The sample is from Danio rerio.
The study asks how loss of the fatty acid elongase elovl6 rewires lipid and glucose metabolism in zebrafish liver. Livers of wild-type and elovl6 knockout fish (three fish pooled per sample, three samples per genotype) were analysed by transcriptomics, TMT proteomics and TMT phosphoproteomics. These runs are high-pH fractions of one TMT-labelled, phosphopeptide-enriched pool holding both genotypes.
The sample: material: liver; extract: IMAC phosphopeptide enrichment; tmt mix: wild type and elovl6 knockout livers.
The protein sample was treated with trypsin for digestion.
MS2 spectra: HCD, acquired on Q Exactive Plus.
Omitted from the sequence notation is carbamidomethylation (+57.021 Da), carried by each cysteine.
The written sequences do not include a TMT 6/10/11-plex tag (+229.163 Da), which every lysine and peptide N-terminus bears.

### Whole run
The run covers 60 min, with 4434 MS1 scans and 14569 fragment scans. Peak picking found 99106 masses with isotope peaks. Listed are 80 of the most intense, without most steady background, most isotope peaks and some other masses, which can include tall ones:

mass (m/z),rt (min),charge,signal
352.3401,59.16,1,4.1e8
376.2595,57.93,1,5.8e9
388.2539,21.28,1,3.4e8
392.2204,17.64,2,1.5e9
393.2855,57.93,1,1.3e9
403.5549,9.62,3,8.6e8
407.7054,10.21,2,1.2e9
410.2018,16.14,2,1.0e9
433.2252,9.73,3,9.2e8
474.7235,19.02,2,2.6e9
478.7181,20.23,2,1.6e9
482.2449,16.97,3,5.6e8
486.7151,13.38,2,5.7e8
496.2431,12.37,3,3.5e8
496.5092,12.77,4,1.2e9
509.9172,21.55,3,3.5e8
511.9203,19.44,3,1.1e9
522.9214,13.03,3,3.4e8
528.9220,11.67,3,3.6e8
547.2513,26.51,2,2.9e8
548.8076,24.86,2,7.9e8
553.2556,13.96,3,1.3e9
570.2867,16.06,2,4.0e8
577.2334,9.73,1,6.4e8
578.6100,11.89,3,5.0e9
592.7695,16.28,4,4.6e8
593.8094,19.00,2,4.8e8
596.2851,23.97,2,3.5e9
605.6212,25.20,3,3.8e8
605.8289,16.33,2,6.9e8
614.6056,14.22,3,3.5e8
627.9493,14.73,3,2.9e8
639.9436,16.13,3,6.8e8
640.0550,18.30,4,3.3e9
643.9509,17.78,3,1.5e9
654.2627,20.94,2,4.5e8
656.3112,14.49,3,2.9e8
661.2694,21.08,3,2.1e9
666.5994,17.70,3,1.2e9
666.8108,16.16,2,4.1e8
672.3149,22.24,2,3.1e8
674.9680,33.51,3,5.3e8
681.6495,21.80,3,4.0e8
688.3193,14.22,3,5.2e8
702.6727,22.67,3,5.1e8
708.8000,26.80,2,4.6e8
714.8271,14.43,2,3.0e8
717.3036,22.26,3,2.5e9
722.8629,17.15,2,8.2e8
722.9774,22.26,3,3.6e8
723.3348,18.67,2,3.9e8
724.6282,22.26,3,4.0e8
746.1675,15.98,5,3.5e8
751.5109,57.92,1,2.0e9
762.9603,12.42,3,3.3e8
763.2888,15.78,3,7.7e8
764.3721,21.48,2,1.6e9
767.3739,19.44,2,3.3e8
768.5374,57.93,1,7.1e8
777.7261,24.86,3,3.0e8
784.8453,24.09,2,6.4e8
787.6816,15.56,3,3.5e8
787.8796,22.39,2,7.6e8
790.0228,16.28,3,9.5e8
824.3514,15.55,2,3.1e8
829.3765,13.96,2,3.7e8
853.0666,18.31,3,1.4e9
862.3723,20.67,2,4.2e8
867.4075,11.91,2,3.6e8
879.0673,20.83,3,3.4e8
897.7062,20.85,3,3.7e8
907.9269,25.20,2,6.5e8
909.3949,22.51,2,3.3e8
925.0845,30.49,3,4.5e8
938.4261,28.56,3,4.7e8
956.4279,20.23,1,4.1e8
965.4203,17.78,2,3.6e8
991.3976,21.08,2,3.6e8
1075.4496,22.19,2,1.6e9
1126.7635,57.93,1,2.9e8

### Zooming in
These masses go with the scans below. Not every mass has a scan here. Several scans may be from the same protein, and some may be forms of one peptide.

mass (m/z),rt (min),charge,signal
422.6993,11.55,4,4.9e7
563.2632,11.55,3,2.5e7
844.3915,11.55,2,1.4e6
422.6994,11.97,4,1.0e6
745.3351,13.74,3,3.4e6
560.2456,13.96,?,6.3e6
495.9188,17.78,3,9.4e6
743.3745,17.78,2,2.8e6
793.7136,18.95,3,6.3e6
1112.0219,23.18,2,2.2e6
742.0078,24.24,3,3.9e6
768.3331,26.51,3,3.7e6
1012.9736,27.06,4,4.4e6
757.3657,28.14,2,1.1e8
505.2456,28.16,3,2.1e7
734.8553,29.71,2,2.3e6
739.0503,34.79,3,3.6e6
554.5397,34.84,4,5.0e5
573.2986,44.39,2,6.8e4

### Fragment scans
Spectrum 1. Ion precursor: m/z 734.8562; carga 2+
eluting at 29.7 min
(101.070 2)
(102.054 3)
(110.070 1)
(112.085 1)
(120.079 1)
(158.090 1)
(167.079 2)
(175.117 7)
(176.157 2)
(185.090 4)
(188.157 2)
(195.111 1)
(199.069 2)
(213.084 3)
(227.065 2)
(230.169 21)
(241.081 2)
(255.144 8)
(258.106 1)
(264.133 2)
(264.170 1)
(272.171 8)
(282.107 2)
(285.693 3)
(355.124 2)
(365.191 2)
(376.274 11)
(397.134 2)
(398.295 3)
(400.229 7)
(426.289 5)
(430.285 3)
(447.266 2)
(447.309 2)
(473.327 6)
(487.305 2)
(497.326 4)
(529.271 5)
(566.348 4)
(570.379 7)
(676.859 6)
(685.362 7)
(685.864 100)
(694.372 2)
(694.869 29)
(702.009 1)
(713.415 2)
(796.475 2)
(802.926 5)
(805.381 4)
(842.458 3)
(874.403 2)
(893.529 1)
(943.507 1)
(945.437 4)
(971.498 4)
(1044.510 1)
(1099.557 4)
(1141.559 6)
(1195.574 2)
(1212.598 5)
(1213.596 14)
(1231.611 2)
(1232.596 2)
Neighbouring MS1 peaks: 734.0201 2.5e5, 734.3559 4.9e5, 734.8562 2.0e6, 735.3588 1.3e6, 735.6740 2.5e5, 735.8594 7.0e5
Assigned peaks: 175.117 [y(1) +R], 272.171 [y(2) +P], 400.229 [y(3) +Q], 529.271 [y(4) +E], 805.381 [y(6) +FE], 426.289 [b(2) +PV], 497.326 [b(3) +A], 158.090 [y(1)-NH3], 255.144 [y(2)-NH3], 874.403 [y(7)-H3PO4], 945.437 [y(8)-H3PO4], 1044.510 [y(9)-H3PO4], 566.348 [b(4)-H3PO4], 713.415 [b(5)-H3PO4], 842.458 [b(6)-H3PO4], 971.498 [b(7)-H3PO4], 1099.557 [b(8)-H3PO4], 398.295 [a(2)], 685.864 [p-H3PO4^2+], 258.106 [EQ internal], 101.070 [imm. Q], 102.054 [imm. E], 112.085 [imm. R-NH3], 120.079 [imm. F], 230.169 [tag ion]
Potential peptides:
1. PVAS(+79.97)FEEQPR (high)
Protein: a variant or close relative of Drebrin-like b (dbnlb, F1QIB3)

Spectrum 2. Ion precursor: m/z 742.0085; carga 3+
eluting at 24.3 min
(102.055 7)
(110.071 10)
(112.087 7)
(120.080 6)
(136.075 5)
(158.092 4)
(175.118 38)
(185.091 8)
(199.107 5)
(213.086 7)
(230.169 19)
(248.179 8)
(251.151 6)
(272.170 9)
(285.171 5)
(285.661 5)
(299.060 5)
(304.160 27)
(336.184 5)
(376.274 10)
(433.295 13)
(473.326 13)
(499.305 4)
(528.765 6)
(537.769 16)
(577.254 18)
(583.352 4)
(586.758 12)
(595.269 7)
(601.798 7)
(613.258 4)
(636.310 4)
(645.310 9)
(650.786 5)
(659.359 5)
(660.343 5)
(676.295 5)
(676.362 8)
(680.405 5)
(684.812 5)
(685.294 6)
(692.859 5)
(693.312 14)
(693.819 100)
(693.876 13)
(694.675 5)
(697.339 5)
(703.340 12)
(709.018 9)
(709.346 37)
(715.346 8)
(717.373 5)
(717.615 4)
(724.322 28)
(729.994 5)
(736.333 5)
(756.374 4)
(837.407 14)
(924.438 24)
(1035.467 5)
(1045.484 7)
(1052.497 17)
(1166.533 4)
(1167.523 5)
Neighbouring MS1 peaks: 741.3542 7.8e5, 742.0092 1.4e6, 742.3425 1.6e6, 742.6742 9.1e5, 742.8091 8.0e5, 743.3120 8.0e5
Assigned peaks: 175.118 [y(1) +R], 304.160 [y(2) +E], 577.254 [y(5) +GSE], 724.322 [y(6) +F], 837.407 [y(7) +L], 924.438 [y(8) +S], 1052.497 [y(9) +Q], 1166.533 [y(10) +N], 251.151 [b(2)^2+ +RN(+0.98)], 586.758 [b(8)^2+], 650.786 [b(9)^2+ +Q], 158.092 [y(1)-NH3], 1035.467 [y(9)-NH3], 285.661 [b(3)-H3PO4^2+], 336.184 [b(4)-H3PO4^2+], 537.769 [b(8)-H3PO4^2+], 601.798 [b(9)-H3PO4^2+], 645.310 [b(10)-H3PO4^2+], 685.294 [b(10)-H2O^2+], 709.346 [p-H3PO4^3+], 736.333 [p-NH3^3+], 102.055 [imm. E], 112.087 [imm. R-NH3], 120.080 [imm. F], 230.169 [tag ion]
Potential peptides:
1. RN(+0.98)S(+79.97)TTSTNQSLFGSEER (medium)
2. RNS(+79.97)TTSTN(+0.98)QSLFGSEER (very low)
Protein: GATOR1 complex protein DEPDC5 isoform X1 (depdc5, A0A8M9QKY4)

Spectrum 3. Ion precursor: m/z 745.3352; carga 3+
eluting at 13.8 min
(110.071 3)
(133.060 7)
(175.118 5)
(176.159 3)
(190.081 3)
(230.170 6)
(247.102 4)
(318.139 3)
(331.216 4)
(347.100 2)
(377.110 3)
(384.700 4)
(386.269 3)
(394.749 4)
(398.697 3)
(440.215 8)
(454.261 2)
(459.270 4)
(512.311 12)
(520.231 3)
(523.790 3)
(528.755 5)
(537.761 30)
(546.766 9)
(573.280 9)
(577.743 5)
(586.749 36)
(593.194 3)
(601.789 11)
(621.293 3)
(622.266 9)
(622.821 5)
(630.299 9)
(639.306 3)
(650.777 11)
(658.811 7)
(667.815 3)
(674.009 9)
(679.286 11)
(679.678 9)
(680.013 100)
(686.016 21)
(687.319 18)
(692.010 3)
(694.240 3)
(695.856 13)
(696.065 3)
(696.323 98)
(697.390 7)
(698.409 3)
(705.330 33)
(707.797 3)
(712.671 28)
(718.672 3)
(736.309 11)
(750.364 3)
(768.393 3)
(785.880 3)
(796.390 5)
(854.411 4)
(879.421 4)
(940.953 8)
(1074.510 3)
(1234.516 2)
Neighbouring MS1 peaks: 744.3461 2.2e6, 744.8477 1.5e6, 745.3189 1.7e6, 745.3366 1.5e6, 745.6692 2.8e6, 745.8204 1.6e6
Assigned peaks: 175.118 [y(1) +R], 394.749 [y(4)^2+ +QQK], 459.270 [y(5)^2+ +E], 523.790 [y(6)^2+ +E], 331.216 [b(1) +T], 622.821 [y(8)-H3PO4^2+], 712.671 [p-H3PO4^3+], 110.071 [imm. H], 230.170 [tag ion]
Potential peptides:
1. THAAS(+79.97)DS(+79.97)EEEQQKR (low)
Protein: Protein IWS1 homolog isoform X1 (iws1, A0A8M1RRH3), if the peptide is right

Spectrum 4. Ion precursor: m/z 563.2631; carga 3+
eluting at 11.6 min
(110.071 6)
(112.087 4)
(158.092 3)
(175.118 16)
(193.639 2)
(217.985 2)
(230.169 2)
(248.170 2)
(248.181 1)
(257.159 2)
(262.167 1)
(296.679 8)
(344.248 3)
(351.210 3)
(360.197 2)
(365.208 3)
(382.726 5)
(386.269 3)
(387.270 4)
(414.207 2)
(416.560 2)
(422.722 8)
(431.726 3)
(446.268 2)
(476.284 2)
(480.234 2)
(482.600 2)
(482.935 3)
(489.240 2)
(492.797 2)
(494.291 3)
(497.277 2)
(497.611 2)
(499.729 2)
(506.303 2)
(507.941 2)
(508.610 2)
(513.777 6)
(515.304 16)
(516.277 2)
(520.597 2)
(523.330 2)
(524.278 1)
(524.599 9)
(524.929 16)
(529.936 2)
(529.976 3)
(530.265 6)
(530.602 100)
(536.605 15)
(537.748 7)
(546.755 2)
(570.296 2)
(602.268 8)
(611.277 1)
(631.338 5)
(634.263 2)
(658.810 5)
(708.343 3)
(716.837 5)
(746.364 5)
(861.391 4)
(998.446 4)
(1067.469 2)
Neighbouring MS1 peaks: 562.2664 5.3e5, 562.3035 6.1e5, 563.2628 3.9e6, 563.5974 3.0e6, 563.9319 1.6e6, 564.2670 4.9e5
Assigned peaks: 175.118 [y(1) +R], 387.270 [y(3) +LV], 631.338 [y(5) +DE], 746.364 [y(6) +D], 861.391 [y(7) +D], 998.446 [y(8) +H], 499.729 [y(8)^2+], 386.269 [b(1) +R], 193.639 [b(1)^2+], 523.330 [b(2) +H], 262.167 [b(2)^2+], 158.092 [y(1)-NH3], 257.159 [y(2)-NH3], 1067.469 [y(9)-H3PO4], 506.303 [b(2)-NH3], 296.679 [b(3)-H3PO4^2+], 365.208 [b(4)-H3PO4^2+], 422.722 [b(5)-H3PO4^2+], 480.234 [b(6)-H3PO4^2+], 537.748 [b(7)-H3PO4^2+], 602.268 [b(8)-H3PO4^2+], 658.810 [b(9)-H3PO4^2+], 708.343 [b(10)-H3PO4^2+], 530.602 [p-H3PO4^3+], 110.071 [imm. H], 112.087 [imm. R-NH3], 230.169 [tag ion]
Potential peptides:
1. RHS(+79.97)HDDDELVR (high)
Protein: Cytochrome P450 1A (cyp1a, Q8UW07)

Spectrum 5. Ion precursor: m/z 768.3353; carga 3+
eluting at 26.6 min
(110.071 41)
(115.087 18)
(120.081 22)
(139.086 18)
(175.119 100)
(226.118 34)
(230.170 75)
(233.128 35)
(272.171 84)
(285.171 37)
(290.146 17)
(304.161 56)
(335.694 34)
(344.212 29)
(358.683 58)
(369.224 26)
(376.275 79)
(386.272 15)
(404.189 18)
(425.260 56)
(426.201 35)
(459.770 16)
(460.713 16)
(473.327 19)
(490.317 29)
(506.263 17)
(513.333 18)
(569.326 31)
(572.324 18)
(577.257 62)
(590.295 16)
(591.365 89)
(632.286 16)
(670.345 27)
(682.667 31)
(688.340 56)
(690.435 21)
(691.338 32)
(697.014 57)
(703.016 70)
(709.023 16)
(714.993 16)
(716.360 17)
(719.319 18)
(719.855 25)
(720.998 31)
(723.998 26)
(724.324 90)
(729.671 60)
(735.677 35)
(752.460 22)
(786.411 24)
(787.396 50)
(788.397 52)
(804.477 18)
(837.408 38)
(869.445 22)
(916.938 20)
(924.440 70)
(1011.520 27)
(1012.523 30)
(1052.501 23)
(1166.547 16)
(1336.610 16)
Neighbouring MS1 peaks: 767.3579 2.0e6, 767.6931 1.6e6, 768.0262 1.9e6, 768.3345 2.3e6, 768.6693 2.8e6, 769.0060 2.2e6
Assigned peaks: 175.119 [y(1) +R], 304.161 [y(2) +E], 577.257 [y(5) +GSE], 724.324 [y(6) +F], 837.408 [y(7) +L], 924.440 [y(8) +S], 1052.501 [y(9) +Q], 1166.547 [y(10) +N], 386.272 [b(1) +R], 1336.610 [y(12)-H2O], 285.171 [b(3)-H3PO4^2+], 335.694 [b(4)-H3PO4^2+], 426.201 [b(5)-H3PO4^2+], 735.677 [p-H3PO4^3+], 120.081 [imm. F], 230.170 [tag ion]
Potential peptides:
1. RNS(+79.97)TT(+79.97)STNQSLFGSEER (low)
2. RNS(+79.97)TTST(+79.97)NQSLFGSEER (very low)
3. RNS(+79.97)TTS(+79.97)TNQSLFGSEER (very low)
Same sequence; the site is what is uncertain.
Protein: GATOR1 complex protein DEPDC5 isoform X1 (depdc5, A0A8M9QKY4)

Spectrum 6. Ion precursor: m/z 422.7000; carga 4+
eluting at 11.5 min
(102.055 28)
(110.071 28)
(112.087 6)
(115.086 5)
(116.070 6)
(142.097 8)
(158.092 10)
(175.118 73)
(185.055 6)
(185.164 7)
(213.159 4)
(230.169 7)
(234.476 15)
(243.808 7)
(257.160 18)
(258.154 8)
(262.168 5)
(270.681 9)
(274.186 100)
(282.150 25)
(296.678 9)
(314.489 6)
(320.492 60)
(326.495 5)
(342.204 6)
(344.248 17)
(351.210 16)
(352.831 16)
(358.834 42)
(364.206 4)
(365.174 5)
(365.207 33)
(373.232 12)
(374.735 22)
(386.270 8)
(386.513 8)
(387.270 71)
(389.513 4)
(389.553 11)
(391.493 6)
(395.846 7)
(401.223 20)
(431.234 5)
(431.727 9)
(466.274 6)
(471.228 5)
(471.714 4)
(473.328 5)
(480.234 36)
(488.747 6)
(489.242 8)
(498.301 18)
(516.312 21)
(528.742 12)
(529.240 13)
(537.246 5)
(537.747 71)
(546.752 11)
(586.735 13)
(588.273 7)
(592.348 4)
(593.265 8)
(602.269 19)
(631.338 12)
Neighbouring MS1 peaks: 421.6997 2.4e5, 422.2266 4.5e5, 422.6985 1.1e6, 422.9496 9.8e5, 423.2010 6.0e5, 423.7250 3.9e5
Same neutral mass as scan 4, in a different charge state and at about the same time. Recurring here: scan 4's b(1), b(2)^2+, y(1), y(3) and y(5).
Assigned peaks: 175.118 [y(1) +R], 274.186 [y(2) +V], 387.270 [y(3) +L], 516.312 [y(4) +E], 631.338 [y(5) +D], 386.270 [b(1) +R], 262.168 [b(2)^2+ +H], 471.714 [b(5)^2+ +S(+79.97)HD], 586.735 [b(7)^2+ +DD], 391.493 [b(7)^3+], 158.092 [y(1)-NH3], 257.160 [y(2)-NH3], 498.301 [y(4)-H2O], 365.174 [y(6)-NH3^2+], 592.348 [b(3)-H3PO4], 296.678 [b(3)-H3PO4^2+], 365.207 [b(4)-H3PO4^2+], 480.234 [b(6)-H3PO4^2+], 537.747 [b(7)-H3PO4^2+], 602.269 [b(8)-H3PO4^2+], 185.164 [LV-CO internal], 213.159 [LV internal], 102.055 [imm. E], 110.071 [imm. H], 112.087 [imm. R-NH3], 230.169 [tag ion]
Potential peptides:
1. RHS(+79.97)HDDDELVR (high)
Protein: Cytochrome P450 1A (cyp1a, Q8UW07)

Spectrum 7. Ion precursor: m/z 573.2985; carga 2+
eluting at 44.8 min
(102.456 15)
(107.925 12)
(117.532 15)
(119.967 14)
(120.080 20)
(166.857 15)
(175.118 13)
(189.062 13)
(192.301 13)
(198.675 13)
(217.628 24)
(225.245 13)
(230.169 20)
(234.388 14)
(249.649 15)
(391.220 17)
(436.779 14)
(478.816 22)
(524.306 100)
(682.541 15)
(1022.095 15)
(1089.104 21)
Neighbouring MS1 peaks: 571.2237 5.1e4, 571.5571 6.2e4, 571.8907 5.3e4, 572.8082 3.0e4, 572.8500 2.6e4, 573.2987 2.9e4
Assigned peaks: no ion series assigned
Potential peptides: none found

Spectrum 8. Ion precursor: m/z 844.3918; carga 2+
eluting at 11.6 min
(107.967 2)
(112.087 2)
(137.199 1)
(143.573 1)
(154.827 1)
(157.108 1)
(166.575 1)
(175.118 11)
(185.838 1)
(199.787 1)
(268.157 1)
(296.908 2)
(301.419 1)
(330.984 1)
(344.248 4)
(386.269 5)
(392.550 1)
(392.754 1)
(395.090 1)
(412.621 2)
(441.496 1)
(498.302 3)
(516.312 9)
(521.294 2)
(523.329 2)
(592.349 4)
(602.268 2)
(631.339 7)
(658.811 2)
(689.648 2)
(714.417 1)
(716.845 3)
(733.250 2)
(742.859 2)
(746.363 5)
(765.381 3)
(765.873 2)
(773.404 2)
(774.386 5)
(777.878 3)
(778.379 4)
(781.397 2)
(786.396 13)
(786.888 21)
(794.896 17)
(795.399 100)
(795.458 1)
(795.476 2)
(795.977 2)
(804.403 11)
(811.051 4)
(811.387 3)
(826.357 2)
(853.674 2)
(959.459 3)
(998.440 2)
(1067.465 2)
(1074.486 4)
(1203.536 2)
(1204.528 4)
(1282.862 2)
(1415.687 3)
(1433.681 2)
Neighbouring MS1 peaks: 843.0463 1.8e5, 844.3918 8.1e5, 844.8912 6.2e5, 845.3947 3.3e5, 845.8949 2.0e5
Same neutral mass as scan 4, at another charge and at about the same time. The peaks in common include scan 4's b(1), b(2), y(1), y(5), y(6) and y(8).
Assigned peaks: 175.118 [y(1) +R], 516.312 [y(4) +ELV], 631.339 [y(5) +D], 746.363 [y(6) +D], 998.440 [y(8) +HD], 386.269 [b(1) +R], 523.329 [b(2) +H], 157.108 [y(1)-H2O], 498.302 [y(4)-H2O], 1067.465 [y(9)-H3PO4], 1204.528 [y(10)-H3PO4], 592.349 [b(3)-H3PO4], 959.459 [b(6)-H3PO4], 1074.486 [b(7)-H3PO4], 1203.536 [b(8)-H3PO4], 602.268 [b(8)-H3PO4^2+], 658.811 [b(9)-H3PO4^2+], 1415.687 [b(10)-H3PO4], 795.399 [p-H3PO4^2+], 112.087 [imm. R-NH3]
Potential peptides:
1. RHS(+79.97)HDDDELVR (high)
Protein: Cytochrome P450 1A (cyp1a, Q8UW07)

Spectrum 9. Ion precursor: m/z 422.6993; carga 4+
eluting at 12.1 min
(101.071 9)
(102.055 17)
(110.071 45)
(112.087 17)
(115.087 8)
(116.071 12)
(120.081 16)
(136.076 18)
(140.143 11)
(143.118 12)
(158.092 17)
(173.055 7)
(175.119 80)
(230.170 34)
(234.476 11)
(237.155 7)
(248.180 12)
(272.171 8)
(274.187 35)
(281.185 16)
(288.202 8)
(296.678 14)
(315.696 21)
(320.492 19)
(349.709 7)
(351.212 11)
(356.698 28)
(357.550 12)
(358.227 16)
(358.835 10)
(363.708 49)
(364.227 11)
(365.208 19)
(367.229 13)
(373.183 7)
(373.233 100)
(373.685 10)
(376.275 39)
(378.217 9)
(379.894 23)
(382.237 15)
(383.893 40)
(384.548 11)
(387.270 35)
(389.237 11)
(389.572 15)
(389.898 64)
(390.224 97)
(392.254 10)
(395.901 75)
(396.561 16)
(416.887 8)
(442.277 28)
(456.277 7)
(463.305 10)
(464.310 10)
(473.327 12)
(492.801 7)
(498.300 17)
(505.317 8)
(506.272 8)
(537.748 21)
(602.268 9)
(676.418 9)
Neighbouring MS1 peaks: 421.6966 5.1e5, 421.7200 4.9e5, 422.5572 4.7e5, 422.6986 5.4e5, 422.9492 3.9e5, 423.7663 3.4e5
The same precursor as scan 6. Recurring here: that scan's y(1), y(2) and y(3).
Assigned peaks: 175.119 [y(1) +R], 274.187 [y(2) +V], 387.270 [y(3) +L], 373.685 [y(6)^2+ +DDE], 158.092 [y(1)-NH3], 498.300 [y(4)-H2O], 505.317 [b(2)-H2O], 296.678 [b(3)-H3PO4^2+], 365.208 [b(4)-H3PO4^2+], 537.748 [b(7)-H3PO4^2+], 602.268 [b(8)-H3PO4^2+], 102.055 [imm. E], 110.071 [imm. H], 112.087 [imm. R-NH3], 230.170 [tag ion]
Potential peptides:
1. RHS(+79.97)HDDDELVR (high)
Protein: Cytochrome P450 1A (cyp1a, Q8UW07)

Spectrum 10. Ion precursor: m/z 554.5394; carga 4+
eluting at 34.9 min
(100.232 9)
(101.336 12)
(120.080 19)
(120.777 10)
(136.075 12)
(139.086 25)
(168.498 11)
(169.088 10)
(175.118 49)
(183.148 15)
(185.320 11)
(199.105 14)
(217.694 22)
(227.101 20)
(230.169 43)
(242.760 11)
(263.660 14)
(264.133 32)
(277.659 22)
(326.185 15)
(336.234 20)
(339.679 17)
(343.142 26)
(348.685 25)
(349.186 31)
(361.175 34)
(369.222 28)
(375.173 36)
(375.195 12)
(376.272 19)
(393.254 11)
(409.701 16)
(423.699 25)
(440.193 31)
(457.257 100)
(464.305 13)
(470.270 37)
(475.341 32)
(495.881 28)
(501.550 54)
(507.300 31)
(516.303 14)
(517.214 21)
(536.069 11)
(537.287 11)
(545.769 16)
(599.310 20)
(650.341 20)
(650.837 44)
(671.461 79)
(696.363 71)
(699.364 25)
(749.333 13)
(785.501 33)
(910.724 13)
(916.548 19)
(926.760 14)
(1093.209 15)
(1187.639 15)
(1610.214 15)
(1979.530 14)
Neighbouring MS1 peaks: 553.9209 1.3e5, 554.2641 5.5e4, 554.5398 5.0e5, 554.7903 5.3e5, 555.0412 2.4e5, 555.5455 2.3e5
Assigned peaks: 175.118 [y(1) +R], 369.222 [y(3) +PP], 470.270 [y(4) +T], 599.310 [y(5) +E], 696.363 [y(6) +P], 348.685 [y(6)^2+], 749.333 [b(5)], 339.679 [y(6)-H2O^2+], 457.257 [b(3)-H3PO4], 230.169 [tag ion]
Potential peptides:
1. SGT(+79.97)PPPPPPTAPLPETPPR (medium)
2. S(+79.97)GTPPPPPPTAPLPETPPR (very low)
Same sequence; the site is what is uncertain.
Protein: GEM-interacting protein isoform X1 (gmip, A0A8N7UVF1)

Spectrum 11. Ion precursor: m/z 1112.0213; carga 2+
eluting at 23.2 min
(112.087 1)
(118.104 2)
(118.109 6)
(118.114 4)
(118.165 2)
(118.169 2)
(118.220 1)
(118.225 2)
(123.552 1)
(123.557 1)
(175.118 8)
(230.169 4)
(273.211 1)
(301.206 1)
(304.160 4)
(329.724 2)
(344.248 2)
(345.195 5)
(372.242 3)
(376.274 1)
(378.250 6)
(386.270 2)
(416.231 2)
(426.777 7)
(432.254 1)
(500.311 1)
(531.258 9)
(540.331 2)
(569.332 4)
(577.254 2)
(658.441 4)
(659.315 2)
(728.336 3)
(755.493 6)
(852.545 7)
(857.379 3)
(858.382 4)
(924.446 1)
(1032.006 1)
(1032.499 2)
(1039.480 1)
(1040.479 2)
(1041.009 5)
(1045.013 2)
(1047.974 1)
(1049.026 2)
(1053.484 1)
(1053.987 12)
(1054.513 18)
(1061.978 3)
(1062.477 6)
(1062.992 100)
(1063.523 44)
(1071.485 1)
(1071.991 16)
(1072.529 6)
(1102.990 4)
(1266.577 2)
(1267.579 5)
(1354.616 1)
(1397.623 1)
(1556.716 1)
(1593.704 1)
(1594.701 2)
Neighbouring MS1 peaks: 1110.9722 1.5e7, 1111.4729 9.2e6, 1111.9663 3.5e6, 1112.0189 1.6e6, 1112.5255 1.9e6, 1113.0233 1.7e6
Assigned peaks: 175.118 [y(1) +R], 304.160 [y(2) +E], 577.254 [y(5) +GSE], 1267.579 [y(11)], 1354.616 [y(12) +S], 728.336 [y(13)^2+ +T], 1556.716 [y(14) +T], 386.270 [b(1) +R], 500.311 [b(2) +N], 569.332 [b(3)-H3PO4], 1039.480 [b(7)-H2O], 112.087 [imm. R-NH3], 230.169 [tag ion], 1040.479 [b(7)-H2O 13C]
Potential peptides:
1. RNS(+79.97)TTSTNQSLFGSEER (fairly high)
Protein: GATOR1 complex protein DEPDC5 isoform X1 (depdc5, A0A8M9QKY4)

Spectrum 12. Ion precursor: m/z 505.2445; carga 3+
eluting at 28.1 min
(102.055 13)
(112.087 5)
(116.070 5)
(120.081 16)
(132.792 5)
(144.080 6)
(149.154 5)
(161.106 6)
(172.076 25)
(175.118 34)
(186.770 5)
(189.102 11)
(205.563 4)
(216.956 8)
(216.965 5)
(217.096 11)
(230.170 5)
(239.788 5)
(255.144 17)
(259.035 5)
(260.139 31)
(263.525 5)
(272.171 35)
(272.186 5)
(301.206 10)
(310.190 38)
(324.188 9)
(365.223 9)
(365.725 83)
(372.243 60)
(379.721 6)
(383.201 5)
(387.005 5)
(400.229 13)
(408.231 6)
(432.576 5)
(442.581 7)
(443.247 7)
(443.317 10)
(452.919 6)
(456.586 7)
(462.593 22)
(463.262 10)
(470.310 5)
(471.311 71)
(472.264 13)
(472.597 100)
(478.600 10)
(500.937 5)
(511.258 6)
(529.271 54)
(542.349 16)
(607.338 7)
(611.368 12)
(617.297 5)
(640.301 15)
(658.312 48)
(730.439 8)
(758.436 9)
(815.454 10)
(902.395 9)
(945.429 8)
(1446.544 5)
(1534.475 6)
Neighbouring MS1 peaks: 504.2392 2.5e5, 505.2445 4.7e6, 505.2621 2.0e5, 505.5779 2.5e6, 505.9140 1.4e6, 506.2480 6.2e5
Assigned peaks: 175.118 [y(1) +R], 272.171 [y(2) +P], 400.229 [y(3) +Q], 529.271 [y(4) +E], 658.312 [y(5) +E], 301.206 [b(1) +A], 372.243 [b(2) +A], 471.311 [b(3) +V], 542.349 [b(4) +A], 255.144 [y(2)-NH3], 383.201 [y(3)-NH3], 511.258 [y(4)-H2O], 640.301 [y(5)-H2O], 611.368 [b(5)-H3PO4], 758.436 [b(6)-H3PO4], 443.317 [a(3)], 102.055 [imm. E], 112.087 [imm. R-NH3], 120.081 [imm. F], 230.170 [tag ion]
Potential peptides:
1. AAVAS(+79.97)FEEQPR (high)
Protein: Drebrin-like b (dbnlb, F1QIB3)

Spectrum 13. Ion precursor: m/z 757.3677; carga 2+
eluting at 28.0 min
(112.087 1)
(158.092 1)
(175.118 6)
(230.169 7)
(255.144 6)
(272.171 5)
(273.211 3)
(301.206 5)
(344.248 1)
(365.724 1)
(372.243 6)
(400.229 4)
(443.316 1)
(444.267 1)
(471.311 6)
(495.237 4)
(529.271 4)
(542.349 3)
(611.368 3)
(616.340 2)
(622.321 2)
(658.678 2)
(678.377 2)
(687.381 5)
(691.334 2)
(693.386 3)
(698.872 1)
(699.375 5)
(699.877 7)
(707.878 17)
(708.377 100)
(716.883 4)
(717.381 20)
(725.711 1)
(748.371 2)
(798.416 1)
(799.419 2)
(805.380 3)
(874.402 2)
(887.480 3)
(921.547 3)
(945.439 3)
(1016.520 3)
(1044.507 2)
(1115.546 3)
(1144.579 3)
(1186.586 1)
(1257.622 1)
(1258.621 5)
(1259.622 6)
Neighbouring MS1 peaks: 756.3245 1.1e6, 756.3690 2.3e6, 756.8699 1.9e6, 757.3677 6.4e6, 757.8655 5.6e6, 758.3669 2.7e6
Same neutral mass as scan 12, in a different charge state and at about the same time. Recurring here: scan 12's b(1), b(2), b(3), b(4), y(1), y(2), y(3) and y(4).
Assigned peaks: 175.118 [y(1) +R], 272.171 [y(2) +P], 400.229 [y(3) +Q], 529.271 [y(4) +E], 805.380 [y(6) +FE], 301.206 [b(1) +A], 372.243 [b(2) +A], 471.311 [b(3) +V], 542.349 [b(4) +A], 158.092 [y(1)-NH3], 255.144 [y(2)-NH3], 874.402 [y(7)-H3PO4], 945.439 [y(8)-H3PO4], 1044.507 [y(9)-H3PO4], 1115.546 [y(10)-H3PO4], 611.368 [b(5)-H3PO4], 691.334 [b(5)-H2O], 887.480 [b(7)-H3PO4], 1016.520 [b(8)-H3PO4], 1144.579 [b(9)-H3PO4], 273.211 [a(1)], 344.248 [a(2)], 443.316 [a(3)], 708.377 [p-H3PO4^2+], 112.087 [imm. R-NH3], 230.169 [tag ion]
Potential peptides:
1. AAVAS(+79.97)FEEQPR (high)
Protein: Drebrin-like b (dbnlb, F1QIB3)

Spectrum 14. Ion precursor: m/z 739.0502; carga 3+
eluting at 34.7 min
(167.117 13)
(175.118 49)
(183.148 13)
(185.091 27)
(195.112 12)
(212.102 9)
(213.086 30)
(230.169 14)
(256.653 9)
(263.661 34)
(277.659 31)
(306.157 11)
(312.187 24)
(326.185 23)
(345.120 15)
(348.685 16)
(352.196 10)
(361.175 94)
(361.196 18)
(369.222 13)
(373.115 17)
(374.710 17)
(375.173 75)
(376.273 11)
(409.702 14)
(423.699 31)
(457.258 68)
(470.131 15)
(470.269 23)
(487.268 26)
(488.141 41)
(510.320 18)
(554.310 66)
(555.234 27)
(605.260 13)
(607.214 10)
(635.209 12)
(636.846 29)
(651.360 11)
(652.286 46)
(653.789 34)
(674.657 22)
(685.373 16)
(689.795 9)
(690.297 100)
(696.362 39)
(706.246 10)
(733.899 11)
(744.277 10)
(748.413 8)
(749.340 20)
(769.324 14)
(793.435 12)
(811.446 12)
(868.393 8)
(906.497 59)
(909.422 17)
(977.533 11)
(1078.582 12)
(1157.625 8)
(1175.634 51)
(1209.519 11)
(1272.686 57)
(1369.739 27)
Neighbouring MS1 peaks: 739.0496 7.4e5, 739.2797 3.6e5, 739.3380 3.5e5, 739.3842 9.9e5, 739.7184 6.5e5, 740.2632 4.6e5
Assigned peaks: 175.118 [y(1) +R], 369.222 [y(3) +PP], 470.269 [y(4) +T], 696.362 [y(6) +PE], 348.685 [y(6)^2+], 906.497 [y(8) +PL], 977.533 [y(9) +A], 1078.582 [y(10) +T], 1175.634 [y(11) +P], 1272.686 [y(12) +P], 636.846 [y(12)^2+], 1369.739 [y(13) +P], 685.373 [y(13)^2+], 733.899 [y(14)^2+ +P], 555.234 [b(3) +SGT(+79.97)], 652.286 [b(4) +P], 749.340 [b(5) +P], 352.196 [y(3)-NH3], 1157.625 [y(11)-H2O], 457.258 [b(3)-H3PO4], 554.310 [b(4)-H3PO4], 651.360 [b(5)-H3PO4], 748.413 [b(6)-H3PO4], 167.117 [PP-CO internal], 195.112 [PP internal], 230.169 [tag ion]
Potential peptides:
1. SGT(+79.97)PPPPPPTAPLPETPPR (low)
2. S(+79.97)GTPPPPPPTAPLPETPPR (low)
Same sequence; the site is what is uncertain.
Protein: GEM-interacting protein isoform X1 (gmip, A0A8N7UVF1)

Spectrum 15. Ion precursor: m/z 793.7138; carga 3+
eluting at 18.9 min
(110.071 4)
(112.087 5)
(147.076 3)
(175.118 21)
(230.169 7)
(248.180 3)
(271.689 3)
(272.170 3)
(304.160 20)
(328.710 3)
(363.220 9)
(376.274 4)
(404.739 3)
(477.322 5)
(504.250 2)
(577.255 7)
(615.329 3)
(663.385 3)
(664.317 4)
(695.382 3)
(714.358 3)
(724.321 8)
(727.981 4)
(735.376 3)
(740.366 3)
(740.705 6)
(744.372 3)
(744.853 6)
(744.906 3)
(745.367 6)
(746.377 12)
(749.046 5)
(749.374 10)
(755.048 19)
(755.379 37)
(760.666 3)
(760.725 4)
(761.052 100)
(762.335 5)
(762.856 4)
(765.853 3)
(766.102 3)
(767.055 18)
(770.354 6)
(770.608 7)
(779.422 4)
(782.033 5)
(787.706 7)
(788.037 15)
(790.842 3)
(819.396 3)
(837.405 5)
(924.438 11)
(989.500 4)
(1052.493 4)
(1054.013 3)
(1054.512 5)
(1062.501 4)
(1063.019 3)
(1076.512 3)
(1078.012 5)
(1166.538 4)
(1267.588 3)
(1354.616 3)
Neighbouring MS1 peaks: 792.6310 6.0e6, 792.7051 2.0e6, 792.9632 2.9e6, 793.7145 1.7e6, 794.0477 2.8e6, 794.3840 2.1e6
Relative to scan 11, this peptide measures about 156.09 Da heavier. The peaks in common include scan 11's y(1), y(2), y(5), y(11) and y(12).
Assigned peaks: 175.118 [y(1) +R], 304.160 [y(2) +E], 577.255 [y(5) +GSE], 724.321 [y(6) +F], 837.405 [y(7) +L], 924.438 [y(8) +S], 1052.493 [y(9) +Q], 1166.538 [y(10) +N], 1267.588 [y(11) +T], 1354.616 [y(12) +S], 271.689 [b(2)^2+ +RR], 328.710 [b(3)^2+ +N], 664.317 [b(9)^2+], 819.396 [y(7)-H2O], 363.220 [b(4)-H3PO4^2+], 504.250 [b(6)-H2O^2+], 615.329 [b(9)-H3PO4^2+], 762.856 [b(11)-H2O^2+], 779.422 [b(12)-H3PO4^2+], 989.500 [b(16)-H3PO4^2+], 1054.013 [b(17)-H3PO4^2+], 761.052 [p-H3PO4^3+], 787.706 [p-H2O^3+], 788.037 [p-NH3^3+], 112.087 [imm. R-NH3], 230.169 [tag ion], 1054.512 [b(17)-H3PO4^2+ 13C]
Potential peptides:
1. RRNS(+79.97)TTSTNQSLFGSEER (fairly high)
Protein: GATOR1 complex protein DEPDC5 isoform X1 (depdc5, A0A8M9QKY4)

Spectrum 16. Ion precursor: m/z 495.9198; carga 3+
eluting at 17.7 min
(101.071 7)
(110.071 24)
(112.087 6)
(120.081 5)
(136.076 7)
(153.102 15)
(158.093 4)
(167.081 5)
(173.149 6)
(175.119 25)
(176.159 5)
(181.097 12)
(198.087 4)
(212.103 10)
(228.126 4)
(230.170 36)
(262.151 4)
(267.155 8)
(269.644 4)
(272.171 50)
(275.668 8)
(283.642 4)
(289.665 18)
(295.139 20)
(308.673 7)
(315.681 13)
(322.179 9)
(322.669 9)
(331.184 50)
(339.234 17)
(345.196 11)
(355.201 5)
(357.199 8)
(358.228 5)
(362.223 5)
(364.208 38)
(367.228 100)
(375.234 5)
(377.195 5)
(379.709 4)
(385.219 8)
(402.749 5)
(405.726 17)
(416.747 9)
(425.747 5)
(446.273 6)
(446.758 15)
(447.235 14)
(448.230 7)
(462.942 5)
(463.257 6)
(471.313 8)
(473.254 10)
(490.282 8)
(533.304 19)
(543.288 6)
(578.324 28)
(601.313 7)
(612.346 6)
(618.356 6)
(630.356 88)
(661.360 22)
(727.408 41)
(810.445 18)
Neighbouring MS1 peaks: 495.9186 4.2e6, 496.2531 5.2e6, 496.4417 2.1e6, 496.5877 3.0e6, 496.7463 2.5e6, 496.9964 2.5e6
Assigned peaks: 175.119 [y(1) +R], 262.151 [y(2) +S], 375.234 [y(3) +L], 446.273 [y(4) +A], 533.304 [y(5) +S], 267.155 [y(5)^2+], 630.356 [y(6) +P], 315.681 [y(6)^2+], 727.408 [y(7) +P], 364.208 [y(7)^2+], 367.228 [b(1) +H], 578.324 [b(3) +PN], 289.665 [b(3)^2+], 158.093 [y(1)-NH3], 612.346 [y(6)-H2O], 355.201 [y(7)-H2O^2+], 810.445 [y(8)-H3PO4], 405.726 [y(8)-H3PO4^2+], 661.360 [b(4)-H3PO4], 331.184 [b(4)-H3PO4^2+], 379.709 [b(5)-H3PO4^2+], 339.234 [a(1)], 463.257 [p-H3PO4^3+], 212.103 [PN internal], 110.071 [imm. H], 112.087 [imm. R-NH3], 230.170 [tag ion]
Potential peptides:
1. HPNT(+79.97)PPSALSR (high)
Protein: Integrator complex subunit 1 (ints1, A0ACD6B7E6)

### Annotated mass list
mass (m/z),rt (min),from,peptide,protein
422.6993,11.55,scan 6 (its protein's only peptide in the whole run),RHS(+79.97)HDDDELVR,cyp1a (rests on one peptide)
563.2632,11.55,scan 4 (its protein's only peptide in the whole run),RHS(+79.97)HDDDELVR,cyp1a (rests on one peptide)
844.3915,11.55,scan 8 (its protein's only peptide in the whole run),RHS(+79.97)HDDDELVR,cyp1a (rests on one peptide)
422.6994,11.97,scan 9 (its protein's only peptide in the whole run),RHS(+79.97)HDDDELVR,cyp1a (rests on one peptide)
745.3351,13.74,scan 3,THAAS(+79.97)DS(+79.97)EEEQQKR (uncertain),"iws1, if the peptide is right"
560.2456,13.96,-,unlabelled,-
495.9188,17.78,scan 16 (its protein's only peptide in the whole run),HPNT(+79.97)PPSALSR,ints1 (rests on one peptide)
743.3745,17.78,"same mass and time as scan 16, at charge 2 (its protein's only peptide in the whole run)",HPNT(+79.97)PPSALSR,ints1 (rests on one peptide)
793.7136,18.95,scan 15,RRNS(+79.97)TTSTNQSLFGSEER,depdc5
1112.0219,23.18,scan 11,RNS(+79.97)TTSTNQSLFGSEER,depdc5
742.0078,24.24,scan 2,RN(+0.98)S(+79.97)TTSTNQSLFGSEER (uncertain),depdc5
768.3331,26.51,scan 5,RNS(+79.97)TT(+79.97)STNQSLFGSEER (site uncertain),depdc5
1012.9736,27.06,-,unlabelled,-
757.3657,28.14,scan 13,AAVAS(+79.97)FEEQPR,dbnlb
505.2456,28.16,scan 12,AAVAS(+79.97)FEEQPR,dbnlb
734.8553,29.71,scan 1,PVAS(+79.97)FEEQPR,a variant or close relative of dbnlb
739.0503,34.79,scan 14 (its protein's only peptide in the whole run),SGT(+79.97)PPPPPPTAPLPETPPR (site uncertain),gmip (rests on one peptide)
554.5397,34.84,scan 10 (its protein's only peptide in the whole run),SGT(+79.97)PPPPPPTAPLPETPPR (site uncertain),gmip (rests on one peptide)
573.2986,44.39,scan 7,unlabelled,-

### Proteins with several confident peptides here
- Scans 1, 12 and 13: 2 peptides of Drebrin-like b (dbnlb, F1QIB3) or of its close relatives.
- Scans 2, 5, 11 and 15: 2 peptides of GATOR1 complex protein DEPDC5 isoform X1 (depdc5, A0A8M9QKY4). These scans cover residues 1537-1554 of its 1614 residues.